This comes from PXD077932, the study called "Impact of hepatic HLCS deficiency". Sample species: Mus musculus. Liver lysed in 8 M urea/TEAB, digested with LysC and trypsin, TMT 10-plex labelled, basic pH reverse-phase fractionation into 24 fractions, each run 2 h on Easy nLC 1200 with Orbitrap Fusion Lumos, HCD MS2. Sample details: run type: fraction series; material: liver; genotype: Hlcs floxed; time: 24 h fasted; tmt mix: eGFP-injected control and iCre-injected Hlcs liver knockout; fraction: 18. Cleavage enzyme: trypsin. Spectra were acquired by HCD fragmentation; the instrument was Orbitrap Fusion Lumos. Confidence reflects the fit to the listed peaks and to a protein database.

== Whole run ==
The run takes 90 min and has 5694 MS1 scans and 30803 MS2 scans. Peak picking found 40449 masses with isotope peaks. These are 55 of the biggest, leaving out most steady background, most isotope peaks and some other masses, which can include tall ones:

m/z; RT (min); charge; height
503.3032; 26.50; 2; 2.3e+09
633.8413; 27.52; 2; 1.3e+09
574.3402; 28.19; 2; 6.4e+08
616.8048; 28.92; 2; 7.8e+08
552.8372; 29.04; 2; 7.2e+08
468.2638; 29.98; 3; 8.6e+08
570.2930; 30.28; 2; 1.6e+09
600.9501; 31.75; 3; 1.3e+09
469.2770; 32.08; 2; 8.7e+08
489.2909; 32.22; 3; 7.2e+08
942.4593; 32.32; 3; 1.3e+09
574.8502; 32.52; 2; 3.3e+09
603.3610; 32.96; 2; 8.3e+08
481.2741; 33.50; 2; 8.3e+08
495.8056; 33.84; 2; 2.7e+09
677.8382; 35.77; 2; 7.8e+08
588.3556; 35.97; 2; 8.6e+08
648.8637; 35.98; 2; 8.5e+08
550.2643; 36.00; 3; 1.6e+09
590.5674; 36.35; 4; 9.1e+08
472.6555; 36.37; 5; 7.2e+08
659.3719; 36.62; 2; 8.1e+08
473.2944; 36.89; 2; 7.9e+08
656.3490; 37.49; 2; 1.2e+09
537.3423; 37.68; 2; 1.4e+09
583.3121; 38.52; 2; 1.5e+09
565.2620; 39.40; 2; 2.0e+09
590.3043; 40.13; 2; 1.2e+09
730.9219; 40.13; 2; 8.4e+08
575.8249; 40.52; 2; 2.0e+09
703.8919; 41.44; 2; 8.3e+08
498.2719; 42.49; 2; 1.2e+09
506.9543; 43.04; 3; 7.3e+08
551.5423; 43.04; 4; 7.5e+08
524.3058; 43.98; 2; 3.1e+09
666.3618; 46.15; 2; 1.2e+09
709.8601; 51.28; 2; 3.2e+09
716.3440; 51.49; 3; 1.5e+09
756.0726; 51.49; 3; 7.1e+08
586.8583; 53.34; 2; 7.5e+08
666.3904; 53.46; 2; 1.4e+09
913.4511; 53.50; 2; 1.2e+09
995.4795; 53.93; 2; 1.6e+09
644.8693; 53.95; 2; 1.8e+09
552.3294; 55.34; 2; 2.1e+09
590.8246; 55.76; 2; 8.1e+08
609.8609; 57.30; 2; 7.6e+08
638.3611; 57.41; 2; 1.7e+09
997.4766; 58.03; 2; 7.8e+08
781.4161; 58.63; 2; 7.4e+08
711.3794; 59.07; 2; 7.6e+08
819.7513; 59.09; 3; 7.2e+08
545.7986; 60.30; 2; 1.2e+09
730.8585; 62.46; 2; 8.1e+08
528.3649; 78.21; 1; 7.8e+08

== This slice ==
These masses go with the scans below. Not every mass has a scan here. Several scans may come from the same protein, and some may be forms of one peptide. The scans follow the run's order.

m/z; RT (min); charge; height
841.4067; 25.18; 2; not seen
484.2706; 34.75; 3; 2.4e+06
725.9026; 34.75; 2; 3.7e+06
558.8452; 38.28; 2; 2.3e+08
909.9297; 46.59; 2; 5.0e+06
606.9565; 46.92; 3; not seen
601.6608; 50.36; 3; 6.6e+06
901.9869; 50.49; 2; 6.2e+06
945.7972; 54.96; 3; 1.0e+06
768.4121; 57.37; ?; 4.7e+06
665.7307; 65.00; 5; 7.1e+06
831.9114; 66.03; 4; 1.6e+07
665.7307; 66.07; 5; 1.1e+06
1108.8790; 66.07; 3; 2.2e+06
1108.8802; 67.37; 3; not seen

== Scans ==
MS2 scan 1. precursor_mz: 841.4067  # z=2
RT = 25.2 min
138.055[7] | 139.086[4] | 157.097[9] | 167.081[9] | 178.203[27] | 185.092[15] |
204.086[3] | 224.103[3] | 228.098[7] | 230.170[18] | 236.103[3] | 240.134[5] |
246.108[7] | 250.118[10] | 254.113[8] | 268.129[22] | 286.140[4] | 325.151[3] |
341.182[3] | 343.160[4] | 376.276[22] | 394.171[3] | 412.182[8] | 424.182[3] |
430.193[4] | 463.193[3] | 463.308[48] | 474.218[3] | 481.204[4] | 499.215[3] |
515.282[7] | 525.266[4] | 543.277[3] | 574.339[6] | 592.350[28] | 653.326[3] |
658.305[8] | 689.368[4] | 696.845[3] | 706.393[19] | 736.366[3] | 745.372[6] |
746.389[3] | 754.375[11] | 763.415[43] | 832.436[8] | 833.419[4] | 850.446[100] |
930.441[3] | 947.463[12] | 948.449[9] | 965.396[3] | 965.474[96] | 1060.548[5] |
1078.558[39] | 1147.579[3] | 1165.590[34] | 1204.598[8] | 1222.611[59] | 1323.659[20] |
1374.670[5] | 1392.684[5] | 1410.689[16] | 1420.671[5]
Peaks accounted for: y1 +K(tmt) at 376.276, y2 +S at 463.308, y3 +E at 592.350, y4 +N at 706.393, y5 +G at 763.415, y6 +S at 850.446, y7 +D at 965.474, y8 +L at 1078.558, y9 +S at 1165.590, y10 +G at 1222.611, y11 +T at 1323.659, y12 +S at 1410.689, y13++ +P at 754.375, y3-H2O at 574.339, y4-NH3 at 689.368, y5-NH3 at 746.389, y6-H2O at 832.436, y6-NH3 at 833.419, y7-H2O at 947.463, y7-NH3 at 948.449, y8-H2O at 1060.548, y9-H2O at 1147.579, y10-H2O at 1204.598, y11-H2O++ at 653.326, y12-H2O at 1392.684, y12-H2O++ at 696.845, y13-H2O++ at 745.372, b3-H2O at 254.113, b6-H2O at 499.215, int(SP-CO) at 157.097, int(SP-H2O) at 167.081, int(SP) at 185.092, int(STG-H2O) at 228.098, int(STG) at 246.108, int(PST-H2O) at 268.129, int(PST) at 286.140, int(PSTG) at 343.160, int(PSTGS) at 430.193, int(PSTGSL) at 543.277, tag ion at 230.170
Hits:
1. SSPSTGSLDSGNESK(tmt) [99%]
Protein: Arf-GAP with coiled-coil, ANK repeat and PH domain-containing protein 2 (Acap2, Q6ZQK5)

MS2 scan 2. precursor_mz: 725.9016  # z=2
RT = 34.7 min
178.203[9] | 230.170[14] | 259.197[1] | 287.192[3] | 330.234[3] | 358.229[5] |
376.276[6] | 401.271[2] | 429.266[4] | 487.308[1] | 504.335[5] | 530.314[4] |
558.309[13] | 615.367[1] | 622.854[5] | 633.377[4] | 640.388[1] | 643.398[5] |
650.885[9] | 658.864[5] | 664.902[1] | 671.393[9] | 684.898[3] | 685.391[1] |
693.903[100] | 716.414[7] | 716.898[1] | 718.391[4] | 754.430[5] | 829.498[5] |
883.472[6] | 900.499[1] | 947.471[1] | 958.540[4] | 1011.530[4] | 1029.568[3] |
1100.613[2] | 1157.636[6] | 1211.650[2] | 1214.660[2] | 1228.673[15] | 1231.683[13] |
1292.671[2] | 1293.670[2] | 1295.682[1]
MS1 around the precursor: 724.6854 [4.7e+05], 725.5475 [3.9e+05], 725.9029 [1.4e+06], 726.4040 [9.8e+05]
Peaks accounted for: y1 +K(tmt) at 376.276, y2 +Q at 504.335, y3 +Q(deam) at 633.377, b1 +(tmt)-G at 287.192, b2 +A at 358.229, b3 +A at 429.266, b4 +E at 558.309, b5 +L at 671.393, b7 +M(ox)Q(deam) at 947.471, y2-NH3 at 487.308, y3-H2O at 615.367, y4-CH4SO at 716.414, y5-CH4SO at 829.498, y6-CH4SO at 958.540, y8-CH4SO at 1100.613, b6-CH4SO at 754.430, b7-CH4SO at 883.472, b8-CH4SO at 1011.530, a1 at 259.197, a2 at 330.234, a3 at 401.271, a4 at 530.314, a5 at 643.398, precursor-CH4SO++ at 693.903, precursor-H2O++ at 716.898, tag ion at 230.170
Hits:
1. (tmt)-GAAELM(ox)Q(deam)QK(tmt) [99%]
Protein: Betaine--homocysteine S-methyltransferase 1 (Bhmt, O35490)

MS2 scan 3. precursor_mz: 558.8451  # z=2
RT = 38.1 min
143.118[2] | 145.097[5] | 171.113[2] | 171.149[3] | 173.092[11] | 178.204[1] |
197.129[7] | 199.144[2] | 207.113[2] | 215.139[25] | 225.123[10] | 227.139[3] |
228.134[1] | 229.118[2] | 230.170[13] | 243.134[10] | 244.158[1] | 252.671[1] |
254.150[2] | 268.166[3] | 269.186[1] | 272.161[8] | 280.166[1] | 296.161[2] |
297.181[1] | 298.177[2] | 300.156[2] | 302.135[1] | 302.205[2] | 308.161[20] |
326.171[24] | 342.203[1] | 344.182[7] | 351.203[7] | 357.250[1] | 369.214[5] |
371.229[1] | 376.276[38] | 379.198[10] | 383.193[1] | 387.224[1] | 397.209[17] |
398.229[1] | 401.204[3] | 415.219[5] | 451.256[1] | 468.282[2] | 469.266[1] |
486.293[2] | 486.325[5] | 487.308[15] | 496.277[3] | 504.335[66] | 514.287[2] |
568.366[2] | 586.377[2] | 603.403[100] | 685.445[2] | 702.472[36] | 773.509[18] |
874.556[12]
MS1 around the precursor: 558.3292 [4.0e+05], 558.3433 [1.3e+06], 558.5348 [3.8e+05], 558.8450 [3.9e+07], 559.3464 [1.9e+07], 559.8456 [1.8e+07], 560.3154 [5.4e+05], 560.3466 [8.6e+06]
Peaks accounted for: y1 +K(tmt) at 376.276, y2 +Q at 504.335, y3 +V at 603.403, y4 +V at 702.472, y5 +A at 773.509, y6 +T at 874.556, b2 +EL at 243.134, b3 +T at 344.182, b4 +A at 415.219, b5 +V at 514.287, y2-H2O at 486.325, y2-NH3 at 487.308, y3-NH3 at 586.377, y4-NH3 at 685.445, b2-H2O at 225.123, b3-H2O at 326.171, b4-H2O at 397.209, b5-H2O at 496.277, a2 at 215.139, a4 at 387.224, a5 at 486.293, int(AV-CO) at 143.118, int(TA-CO) at 145.097, int(AV) at 171.113, int(VV-CO) at 171.149, int(TA) at 173.092, int(VV) at 199.144, int(VQ) at 228.134, int(TAV-H2O) at 254.150, int(TAV) at 272.161, int(TAVV) at 371.229, tag ion at 230.170
Hits:
1. ELTAVVQK(tmt) [99%]
Protein: Small ribosomal subunit protein uS3 (Rps3, P62908)

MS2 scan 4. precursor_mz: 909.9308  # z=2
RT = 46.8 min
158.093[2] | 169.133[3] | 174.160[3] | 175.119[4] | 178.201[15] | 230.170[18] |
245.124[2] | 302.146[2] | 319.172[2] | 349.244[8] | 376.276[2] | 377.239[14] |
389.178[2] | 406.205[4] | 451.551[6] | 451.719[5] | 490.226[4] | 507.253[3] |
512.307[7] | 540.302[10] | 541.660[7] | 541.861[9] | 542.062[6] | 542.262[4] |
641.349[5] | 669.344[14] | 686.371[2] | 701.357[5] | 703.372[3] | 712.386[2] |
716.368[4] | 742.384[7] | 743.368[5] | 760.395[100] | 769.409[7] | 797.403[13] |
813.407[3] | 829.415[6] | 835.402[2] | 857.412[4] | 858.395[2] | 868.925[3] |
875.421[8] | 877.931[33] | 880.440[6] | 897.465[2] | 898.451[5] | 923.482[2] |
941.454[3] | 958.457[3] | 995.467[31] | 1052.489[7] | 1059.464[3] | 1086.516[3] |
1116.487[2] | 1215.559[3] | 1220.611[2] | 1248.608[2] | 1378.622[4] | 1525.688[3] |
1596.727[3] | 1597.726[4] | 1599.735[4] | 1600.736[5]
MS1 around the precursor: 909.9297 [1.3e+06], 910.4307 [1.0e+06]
Peaks accounted for: y1 +R at 175.119, y3 +GS at 319.172, y4 +S at 406.205, y5 +T at 507.253, y7 +PV at 703.372, y8 +G at 760.395, y9 +N(deam) at 875.421, b1 +(tmt)-F at 377.239, b2 +Y at 540.302, b3 +E at 669.344, b4 +Q at 797.403, b6 +M(ox)N(deam) at 1059.464, b7 +G at 1116.487, y1-NH3 at 158.093, y2-NH3 at 245.124, y3-NH3 at 302.146, y4-NH3 at 389.178, y5-NH3 at 490.226, y8-H2O at 742.384, y8-NH3 at 743.368, y9-H2O at 857.412, y9-NH3 at 858.395, y10-CH4SO at 958.457, y11-CH4SO at 1086.516, y12-CH4SO at 1215.559, y13-CH4SO at 1378.622, b5-CH4SO at 880.440, b6-CH4SO at 995.467, b7-CH4SO at 1052.489, b9-CH4SO at 1248.608, a1 at 349.244, a2 at 512.307, a3 at 641.349, a4 at 769.409, precursor-CH4SO++ at 877.931, tag ion at 230.170
Hits:
1. (tmt)-FYEQM(ox)N(deam)GPVTSGSR [99%]
Protein: Elongation factor 1-delta (Eef1d, P57776)

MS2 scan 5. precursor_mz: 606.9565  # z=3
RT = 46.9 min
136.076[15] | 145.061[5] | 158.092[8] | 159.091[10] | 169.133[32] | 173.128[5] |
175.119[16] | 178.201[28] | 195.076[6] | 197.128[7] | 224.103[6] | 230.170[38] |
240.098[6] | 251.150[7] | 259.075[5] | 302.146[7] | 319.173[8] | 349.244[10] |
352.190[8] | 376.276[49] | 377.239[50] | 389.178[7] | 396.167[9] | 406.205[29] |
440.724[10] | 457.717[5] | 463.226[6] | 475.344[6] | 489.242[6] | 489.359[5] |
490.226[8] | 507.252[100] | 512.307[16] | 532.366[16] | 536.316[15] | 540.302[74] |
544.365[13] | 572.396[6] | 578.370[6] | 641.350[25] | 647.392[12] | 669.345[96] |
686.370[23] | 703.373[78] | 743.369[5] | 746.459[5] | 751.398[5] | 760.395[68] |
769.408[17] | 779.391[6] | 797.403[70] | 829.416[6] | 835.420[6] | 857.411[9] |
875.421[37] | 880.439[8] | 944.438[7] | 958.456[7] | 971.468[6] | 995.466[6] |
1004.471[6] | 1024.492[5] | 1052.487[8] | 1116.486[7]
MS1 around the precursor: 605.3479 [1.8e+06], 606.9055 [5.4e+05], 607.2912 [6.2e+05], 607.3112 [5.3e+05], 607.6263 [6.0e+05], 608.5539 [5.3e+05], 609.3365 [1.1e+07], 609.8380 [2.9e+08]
The same neutral mass as scan 4, in a different charge state and at about the same time. Recurring here: that scan's b7, y1, y3, y4, y5, y7, y8 and y9.
Peaks accounted for: y1 +R at 175.119, y3 +GS at 319.173, y4 +S at 406.205, y5 +T at 507.252, y7 +PV at 703.373, y7++ at 352.190, y8 +G at 760.395, y9 +N(deam) at 875.421, b1 +(tmt)-F at 377.239, b2 +Y at 540.302, b3 +E at 669.345, b4 +Q at 797.403, b5 +M(ox) at 944.438, b7 +N(deam)G at 1116.486, y1-NH3 at 158.092, y3-NH3 at 302.146, y4-NH3 at 389.178, y5-H2O at 489.242, y5-NH3 at 490.226, y8-NH3 at 743.369, y9-H2O at 857.411, y10-CH4SO at 958.456, b4-H2O at 779.391, b5-CH4SO at 880.439, b6-CH4SO at 995.466, b7-CH4SO at 1052.487, a1 at 349.244, a2 at 512.307, a3 at 641.350, a4 at 769.408, int(SG) at 145.061, int(PV-CO) at 169.133, int(PV) at 197.128, immonium Y at 136.076, tag ion at 230.170
Hits:
1. (tmt)-FYEQM(ox)N(deam)GPVTSGSR [99%]
Protein: Elongation factor 1-delta (Eef1d, P57776)

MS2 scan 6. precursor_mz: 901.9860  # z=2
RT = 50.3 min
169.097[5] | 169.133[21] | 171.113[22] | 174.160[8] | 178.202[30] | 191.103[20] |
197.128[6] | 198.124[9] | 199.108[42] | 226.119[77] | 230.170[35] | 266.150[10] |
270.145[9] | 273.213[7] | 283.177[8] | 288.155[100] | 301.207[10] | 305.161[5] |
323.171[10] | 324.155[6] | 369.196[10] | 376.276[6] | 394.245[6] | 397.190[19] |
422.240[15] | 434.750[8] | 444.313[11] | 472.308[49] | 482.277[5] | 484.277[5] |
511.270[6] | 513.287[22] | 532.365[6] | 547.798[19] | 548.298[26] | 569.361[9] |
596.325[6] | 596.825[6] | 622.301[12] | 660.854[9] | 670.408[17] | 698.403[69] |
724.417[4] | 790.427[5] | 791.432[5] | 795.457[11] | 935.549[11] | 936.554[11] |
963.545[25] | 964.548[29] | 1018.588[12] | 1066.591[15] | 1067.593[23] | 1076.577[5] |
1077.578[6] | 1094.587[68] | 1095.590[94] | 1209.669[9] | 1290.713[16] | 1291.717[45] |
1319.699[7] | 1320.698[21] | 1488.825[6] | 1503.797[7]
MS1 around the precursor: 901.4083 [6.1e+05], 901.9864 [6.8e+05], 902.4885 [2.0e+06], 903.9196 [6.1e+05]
Peaks accounted for: y2 +TA at 191.103, y3 +P at 288.155, y5 +PV at 484.277, b3 +GGK(tmt) at 472.308, b4 +P at 569.361, b5 +E at 698.403, b6 +P at 795.457, b8 +PA at 963.545, b8++ at 482.277, b9 +M at 1094.587, b9++ at 547.798, b10++ +P at 596.325, b11 +Q at 1319.699, y3-H2O at 270.145, b9-H2O at 1076.577, a3 at 444.313, a5 at 670.408, a8 at 935.549, a9 at 1066.591, int(PPA) at 266.150, int(PQP) at 323.171, int(PEP) at 324.155, int(PPAM) at 397.190, int(PQPV) at 422.240, int(PPAMPQ) at 622.301, tag ion at 230.170, b10++ isotope at 596.825, a8 isotope at 936.554, b8 isotope at 964.548, b9-H2O isotope at 1077.578
Hits:
1. GGK(tmt)PEPPAMPQPVPTA [99%]
Protein: Small ribosomal subunit protein uS3 (Rps3, P62908)

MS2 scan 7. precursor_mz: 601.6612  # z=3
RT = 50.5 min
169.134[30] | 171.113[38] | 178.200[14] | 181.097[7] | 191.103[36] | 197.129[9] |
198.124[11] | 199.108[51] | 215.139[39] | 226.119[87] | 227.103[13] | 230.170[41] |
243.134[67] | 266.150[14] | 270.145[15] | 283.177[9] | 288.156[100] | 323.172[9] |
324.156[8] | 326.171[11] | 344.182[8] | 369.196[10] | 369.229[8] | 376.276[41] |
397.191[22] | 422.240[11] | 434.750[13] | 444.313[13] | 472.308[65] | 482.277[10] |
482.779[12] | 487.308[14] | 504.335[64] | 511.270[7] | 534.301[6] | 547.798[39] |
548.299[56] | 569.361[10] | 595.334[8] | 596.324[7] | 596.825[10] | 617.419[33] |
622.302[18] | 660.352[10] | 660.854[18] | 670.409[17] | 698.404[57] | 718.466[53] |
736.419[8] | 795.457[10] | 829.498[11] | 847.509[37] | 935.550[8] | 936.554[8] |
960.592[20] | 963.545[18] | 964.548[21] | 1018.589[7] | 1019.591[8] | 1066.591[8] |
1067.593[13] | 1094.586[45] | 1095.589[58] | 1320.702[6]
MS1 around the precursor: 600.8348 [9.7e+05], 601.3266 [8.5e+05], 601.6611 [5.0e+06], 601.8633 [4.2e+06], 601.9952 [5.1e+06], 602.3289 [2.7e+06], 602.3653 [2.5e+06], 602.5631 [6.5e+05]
The same neutral mass as scan 6, in a different charge state and at about the same time. Recurring here: that scan's b6, b8, b8++, b9, b9++, b10++, y2 and y3.
Peaks accounted for: y2 +TA at 191.103, y3 +P at 288.156, b3 +GGK(tmt) at 472.308, b4 +P at 569.361, b5 +E at 698.404, b6 +P at 795.457, b8 +PA at 963.545, b8++ at 482.277, b9 +M at 1094.586, b9++ at 547.798, b10++ +P at 596.324, b11++ +Q at 660.352, y3-H2O at 270.145, a3 at 444.313, a5 at 670.409, a8 at 935.550, a9 at 1066.591, int(PPA) at 266.150, int(PQP) at 323.172, int(PEP) at 324.156, int(PPAM) at 397.191, int(PQPV) at 422.240, int(PPAMPQ) at 622.302, tag ion at 230.170, b10++ isotope at 596.825, a8 isotope at 936.554, b8 isotope at 964.548, b9 isotope at 1095.589
Hits:
1. GGK(tmt)PEPPAMPQPVPTA [99%]
Protein: Small ribosomal subunit protein uS3 (Rps3, P62908)

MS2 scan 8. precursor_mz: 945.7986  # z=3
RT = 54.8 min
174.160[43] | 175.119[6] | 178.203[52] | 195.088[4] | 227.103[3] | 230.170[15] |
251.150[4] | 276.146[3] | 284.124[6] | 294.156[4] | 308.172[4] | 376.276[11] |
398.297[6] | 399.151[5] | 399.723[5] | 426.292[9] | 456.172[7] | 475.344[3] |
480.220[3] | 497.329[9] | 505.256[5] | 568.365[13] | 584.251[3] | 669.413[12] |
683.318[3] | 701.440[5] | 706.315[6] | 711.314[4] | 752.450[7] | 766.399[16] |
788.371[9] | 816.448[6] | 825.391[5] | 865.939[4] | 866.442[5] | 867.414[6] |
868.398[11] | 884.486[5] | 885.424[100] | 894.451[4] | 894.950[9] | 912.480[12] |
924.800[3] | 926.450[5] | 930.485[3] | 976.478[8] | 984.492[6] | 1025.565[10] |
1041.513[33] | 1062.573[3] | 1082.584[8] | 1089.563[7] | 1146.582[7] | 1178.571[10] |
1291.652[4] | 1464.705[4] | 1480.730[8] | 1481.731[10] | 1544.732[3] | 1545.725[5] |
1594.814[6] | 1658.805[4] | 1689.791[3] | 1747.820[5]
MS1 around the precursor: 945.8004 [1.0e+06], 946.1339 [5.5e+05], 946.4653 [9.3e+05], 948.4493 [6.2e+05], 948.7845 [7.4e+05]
Peaks accounted for: y1 +R at 175.119, y4 +C(cam)AV at 505.256, y7 +PGE at 788.371, y8 +P at 885.424, y9 +V at 984.492, y10 +G at 1041.513, y11 +H at 1178.571, y12 +L at 1291.652, y16 at 1689.791, b2 +(tmt)-PV at 426.292, b3 +A at 497.329, b4 +A at 568.365, b5 +T at 669.413, b6 +M(ox) at 816.448, b7 +C(cam) at 976.478, b8 +I at 1089.563, b9 +G at 1146.582, b13 at 1544.732, b16++ +LHG at 926.450, y8-H2O at 867.414, y8-NH3 at 868.398, b6-CH4SO at 752.450, b7-CH4SO at 912.480, b8-CH4SO at 1025.565, b9-CH4SO at 1082.584, b13-CH4SO at 1480.730, a2 at 398.297, int(HG) at 195.088, int(PE) at 227.103, int(LH) at 251.150, int(GPE) at 284.124, int(HGV) at 294.156, int(LHG) at 308.172, int(PEGD) at 399.151, tag ion at 230.170, b13-CH4SO isotope at 1481.731, b13 isotope at 1545.725
Hits:
1. (tmt)-PVAATM(ox)C(cam)IGPEGDLHGVPPGEC(cam)AVR [99%]
Protein: Betaine--homocysteine S-methyltransferase 1 (Bhmt, O35490)

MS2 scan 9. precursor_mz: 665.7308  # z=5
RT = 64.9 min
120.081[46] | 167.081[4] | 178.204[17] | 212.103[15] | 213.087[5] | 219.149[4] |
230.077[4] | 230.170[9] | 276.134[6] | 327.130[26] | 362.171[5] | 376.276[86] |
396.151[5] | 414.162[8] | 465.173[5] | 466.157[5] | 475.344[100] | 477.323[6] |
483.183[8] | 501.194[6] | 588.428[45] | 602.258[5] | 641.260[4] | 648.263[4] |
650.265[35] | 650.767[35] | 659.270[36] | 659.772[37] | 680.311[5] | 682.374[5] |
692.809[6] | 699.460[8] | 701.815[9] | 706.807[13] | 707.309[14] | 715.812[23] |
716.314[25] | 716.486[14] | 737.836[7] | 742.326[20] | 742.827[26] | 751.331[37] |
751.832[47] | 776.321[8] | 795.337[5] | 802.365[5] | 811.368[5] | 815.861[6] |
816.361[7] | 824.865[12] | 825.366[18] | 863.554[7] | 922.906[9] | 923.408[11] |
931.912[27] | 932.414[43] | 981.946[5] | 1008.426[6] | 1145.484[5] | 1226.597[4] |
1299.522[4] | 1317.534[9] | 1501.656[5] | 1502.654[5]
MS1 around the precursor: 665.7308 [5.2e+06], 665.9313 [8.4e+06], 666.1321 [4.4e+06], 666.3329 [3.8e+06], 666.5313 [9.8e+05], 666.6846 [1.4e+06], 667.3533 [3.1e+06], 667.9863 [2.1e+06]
Peaks accounted for: y1 +K(tmt) at 376.276, y2 +V at 475.344, y3 +I at 588.428, y4 +Q at 716.486, y5 +F at 863.554, y10++ at 682.374, b8 at 1008.426, b9 +H at 1145.484, b11 +GD at 1317.534, b11++ at 659.270, b12++ +L at 715.812, b13 +A at 1501.656, b13++ at 751.331, b14++ +F at 824.865, b16++ +VD at 931.912, y4-NH3 at 699.460, b2-H2O at 213.087, b11-H2O at 1299.522, b11-H2O++ at 650.265, b12-H2O++ at 706.807, b13-H2O++ at 742.326, b14-H2O++ at 815.861, b16-H2O++ at 922.906, b16-NH3++ at 923.408, int(PN) at 212.103, int(ND) at 230.077, int(FQ) at 276.134, int(PND) at 327.130, int(FVD) at 362.171, int(PNDS) at 414.162, int(PNDSS) at 501.194, int(PNDSSF) at 648.263, immonium F at 120.081, tag ion at 230.170, b11-H2O++ isotope at 650.767, b11++ isotope at 659.772, b12-H2O++ isotope at 707.309, b12++ isotope at 716.314, b13-H2O++ isotope at 742.827, b13++ isotope at 751.832, b14-H2O++ isotope at 816.361, b14++ isotope at 825.366, b16++ isotope at 932.414, b13 isotope at 1502.654
Hits:
1. ETEYDVRDHGDLAFVDVPNDSSFQIVK(tmt) [99%]
Protein: Arginase-1 (Arg1, Q61176)

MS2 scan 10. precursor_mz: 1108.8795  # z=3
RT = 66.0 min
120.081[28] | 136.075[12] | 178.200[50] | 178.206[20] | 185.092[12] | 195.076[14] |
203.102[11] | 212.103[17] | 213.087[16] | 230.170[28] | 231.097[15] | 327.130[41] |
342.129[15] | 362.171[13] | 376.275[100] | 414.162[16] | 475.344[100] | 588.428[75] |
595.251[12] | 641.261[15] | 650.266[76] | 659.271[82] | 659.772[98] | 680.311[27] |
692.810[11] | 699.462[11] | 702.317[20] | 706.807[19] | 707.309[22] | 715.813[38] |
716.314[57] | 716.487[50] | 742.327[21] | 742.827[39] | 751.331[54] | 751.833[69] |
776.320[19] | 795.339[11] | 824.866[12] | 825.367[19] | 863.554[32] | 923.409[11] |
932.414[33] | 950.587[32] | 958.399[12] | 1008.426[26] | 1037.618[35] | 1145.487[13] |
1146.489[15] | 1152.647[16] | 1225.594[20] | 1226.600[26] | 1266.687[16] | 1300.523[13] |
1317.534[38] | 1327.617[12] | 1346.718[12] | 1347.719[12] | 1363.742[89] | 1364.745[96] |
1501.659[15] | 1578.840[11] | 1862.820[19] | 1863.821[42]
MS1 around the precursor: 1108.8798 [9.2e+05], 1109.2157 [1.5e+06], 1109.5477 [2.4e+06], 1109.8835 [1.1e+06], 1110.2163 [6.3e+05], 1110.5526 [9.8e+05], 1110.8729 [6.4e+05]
The same neutral mass as scan 9, in a different charge state. Recurring here: that scan's b13, b13++, b14++, y1, y2, y3, y4 and y5.
Peaks accounted for: y1 +K(tmt) at 376.275, y2 +V at 475.344, y3 +I at 588.428, y4 +Q at 716.487, y5 +F at 863.554, y6 +S at 950.587, y7 +S at 1037.618, y8 +D at 1152.647, y9 +N at 1266.687, y10 +P at 1363.742, b2 +ET at 231.097, b8 at 1008.426, b9 +H at 1145.487, b11 +GD at 1317.534, b11++ at 659.271, b12++ +L at 715.813, b13 +A at 1501.659, b13++ at 751.331, b14++ +F at 824.866, b16 +VD at 1862.820, y4-NH3 at 699.462, y10-NH3 at 1346.718, b2-H2O at 213.087, b3-H2O at 342.129, b11-H2O++ at 650.266, b12-H2O++ at 706.807, b13-H2O++ at 742.327, b16-NH3++ at 923.409, a2 at 203.102, int(PN) at 212.103, int(PND) at 327.130, int(FVD) at 362.171, int(PNDS) at 414.162, immonium F at 120.081, immonium Y at 136.075, tag ion at 230.170, b11++ isotope at 659.772, b12-H2O++ isotope at 707.309, b12++ isotope at 716.314, b13++ isotope at 751.833, b14++ isotope at 825.367, b9 isotope at 1146.489, y10-NH3 isotope at 1347.719, y10 isotope at 1364.745
Hits:
1. ETEYDVRDHGDLAFVDVPNDSSFQIVK(tmt) [99%]
Protein: Arginase-1 (Arg1, Q61176)

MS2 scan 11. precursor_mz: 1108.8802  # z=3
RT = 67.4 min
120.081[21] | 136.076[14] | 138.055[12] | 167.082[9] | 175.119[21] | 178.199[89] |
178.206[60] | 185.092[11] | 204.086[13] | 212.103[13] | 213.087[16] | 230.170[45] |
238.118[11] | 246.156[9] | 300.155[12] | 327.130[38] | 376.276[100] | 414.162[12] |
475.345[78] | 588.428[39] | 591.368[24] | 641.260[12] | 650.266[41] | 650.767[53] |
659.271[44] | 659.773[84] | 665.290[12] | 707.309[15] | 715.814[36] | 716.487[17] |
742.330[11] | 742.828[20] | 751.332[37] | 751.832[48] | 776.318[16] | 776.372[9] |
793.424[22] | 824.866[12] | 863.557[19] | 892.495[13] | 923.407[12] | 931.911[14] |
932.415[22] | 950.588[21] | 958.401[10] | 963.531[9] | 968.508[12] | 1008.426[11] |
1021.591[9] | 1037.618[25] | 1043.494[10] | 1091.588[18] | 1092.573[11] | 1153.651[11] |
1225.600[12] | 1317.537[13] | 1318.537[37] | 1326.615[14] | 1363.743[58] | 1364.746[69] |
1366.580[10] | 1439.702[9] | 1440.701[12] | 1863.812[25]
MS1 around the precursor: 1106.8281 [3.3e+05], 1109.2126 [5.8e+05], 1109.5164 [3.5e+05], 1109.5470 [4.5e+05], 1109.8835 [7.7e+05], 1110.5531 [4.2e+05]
Same neutral mass as scan 9, at another charge, but 2 min later. Shared peaks include scan 9's b13++, b14++, b16++, y1, y2, y3, y4 and y5.
Peaks accounted for: y1 +K(tmt) at 376.276, y2 +V at 475.345, y3 +I at 588.428, y4 +Q at 716.487, y5 +F at 863.557, y6 +S at 950.588, y7 +S at 1037.618, y10 +PND at 1363.743, b8 at 1008.426, b11 +HGD at 1317.537, b11++ at 659.271, b12++ +L at 715.814, b13++ +A at 751.332, b14++ +F at 824.866, b16++ +VD at 931.911, b2-H2O at 213.087, b11-H2O++ at 650.266, b13-H2O++ at 742.330, b16-NH3++ at 923.407, int(PN) at 212.103, int(DLA) at 300.155, int(PND) at 327.130, int(PNDS) at 414.162, immonium F at 120.081, immonium Y at 136.076, tag ion at 230.170, b11-H2O++ isotope at 650.767, b13-H2O++ isotope at 742.828, b13++ isotope at 751.832, b16++ isotope at 932.415, y10 isotope at 1364.746
Hits:
1. ETEYDVRDHGDLAFVDVPNDSSFQIVK(tmt) [99%]
Protein: Arginase-1 (Arg1, Q61176)

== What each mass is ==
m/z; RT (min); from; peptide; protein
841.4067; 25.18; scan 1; SSPSTGSLDSGNESK(tmt); Acap2
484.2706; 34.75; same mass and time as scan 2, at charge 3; (tmt)-GAAELM(ox)Q(deam)QK(tmt); Bhmt
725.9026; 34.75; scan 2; (tmt)-GAAELM(ox)Q(deam)QK(tmt); Bhmt
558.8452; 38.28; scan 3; ELTAVVQK(tmt); Rps3
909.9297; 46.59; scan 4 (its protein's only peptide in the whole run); (tmt)-FYEQM(ox)N(deam)GPVTSGSR; Eef1d (rests on one peptide)
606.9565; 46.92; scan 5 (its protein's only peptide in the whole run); (tmt)-FYEQM(ox)N(deam)GPVTSGSR; Eef1d (rests on one peptide)
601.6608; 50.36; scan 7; GGK(tmt)PEPPAMPQPVPTA; Rps3
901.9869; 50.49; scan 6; GGK(tmt)PEPPAMPQPVPTA; Rps3
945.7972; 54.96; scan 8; (tmt)-PVAATM(ox)C(cam)IGPEGDLHGVPPGEC(cam)AVR; Bhmt
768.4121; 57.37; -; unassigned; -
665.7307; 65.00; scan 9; ETEYDVRDHGDLAFVDVPNDSSFQIVK(tmt); Arg1
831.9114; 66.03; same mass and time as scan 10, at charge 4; ETEYDVRDHGDLAFVDVPNDSSFQIVK(tmt); Arg1
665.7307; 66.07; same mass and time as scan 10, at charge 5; ETEYDVRDHGDLAFVDVPNDSSFQIVK(tmt); Arg1
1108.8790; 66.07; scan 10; ETEYDVRDHGDLAFVDVPNDSSFQIVK(tmt); Arg1
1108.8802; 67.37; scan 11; ETEYDVRDHGDLAFVDVPNDSSFQIVK(tmt); Arg1

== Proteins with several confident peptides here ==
- Scans 2 and 8: 2 peptides of Betaine--homocysteine S-methyltransferase 1 (Bhmt, O35490). These scans cover residues 180-204 and 378-386 of its 407 residues.
- Scans 3, 6 and 7: 2 peptides of Small ribosomal subunit protein uS3 (Rps3, P62908). These scans cover residues 68-75 and 228-243 of its 243 residues.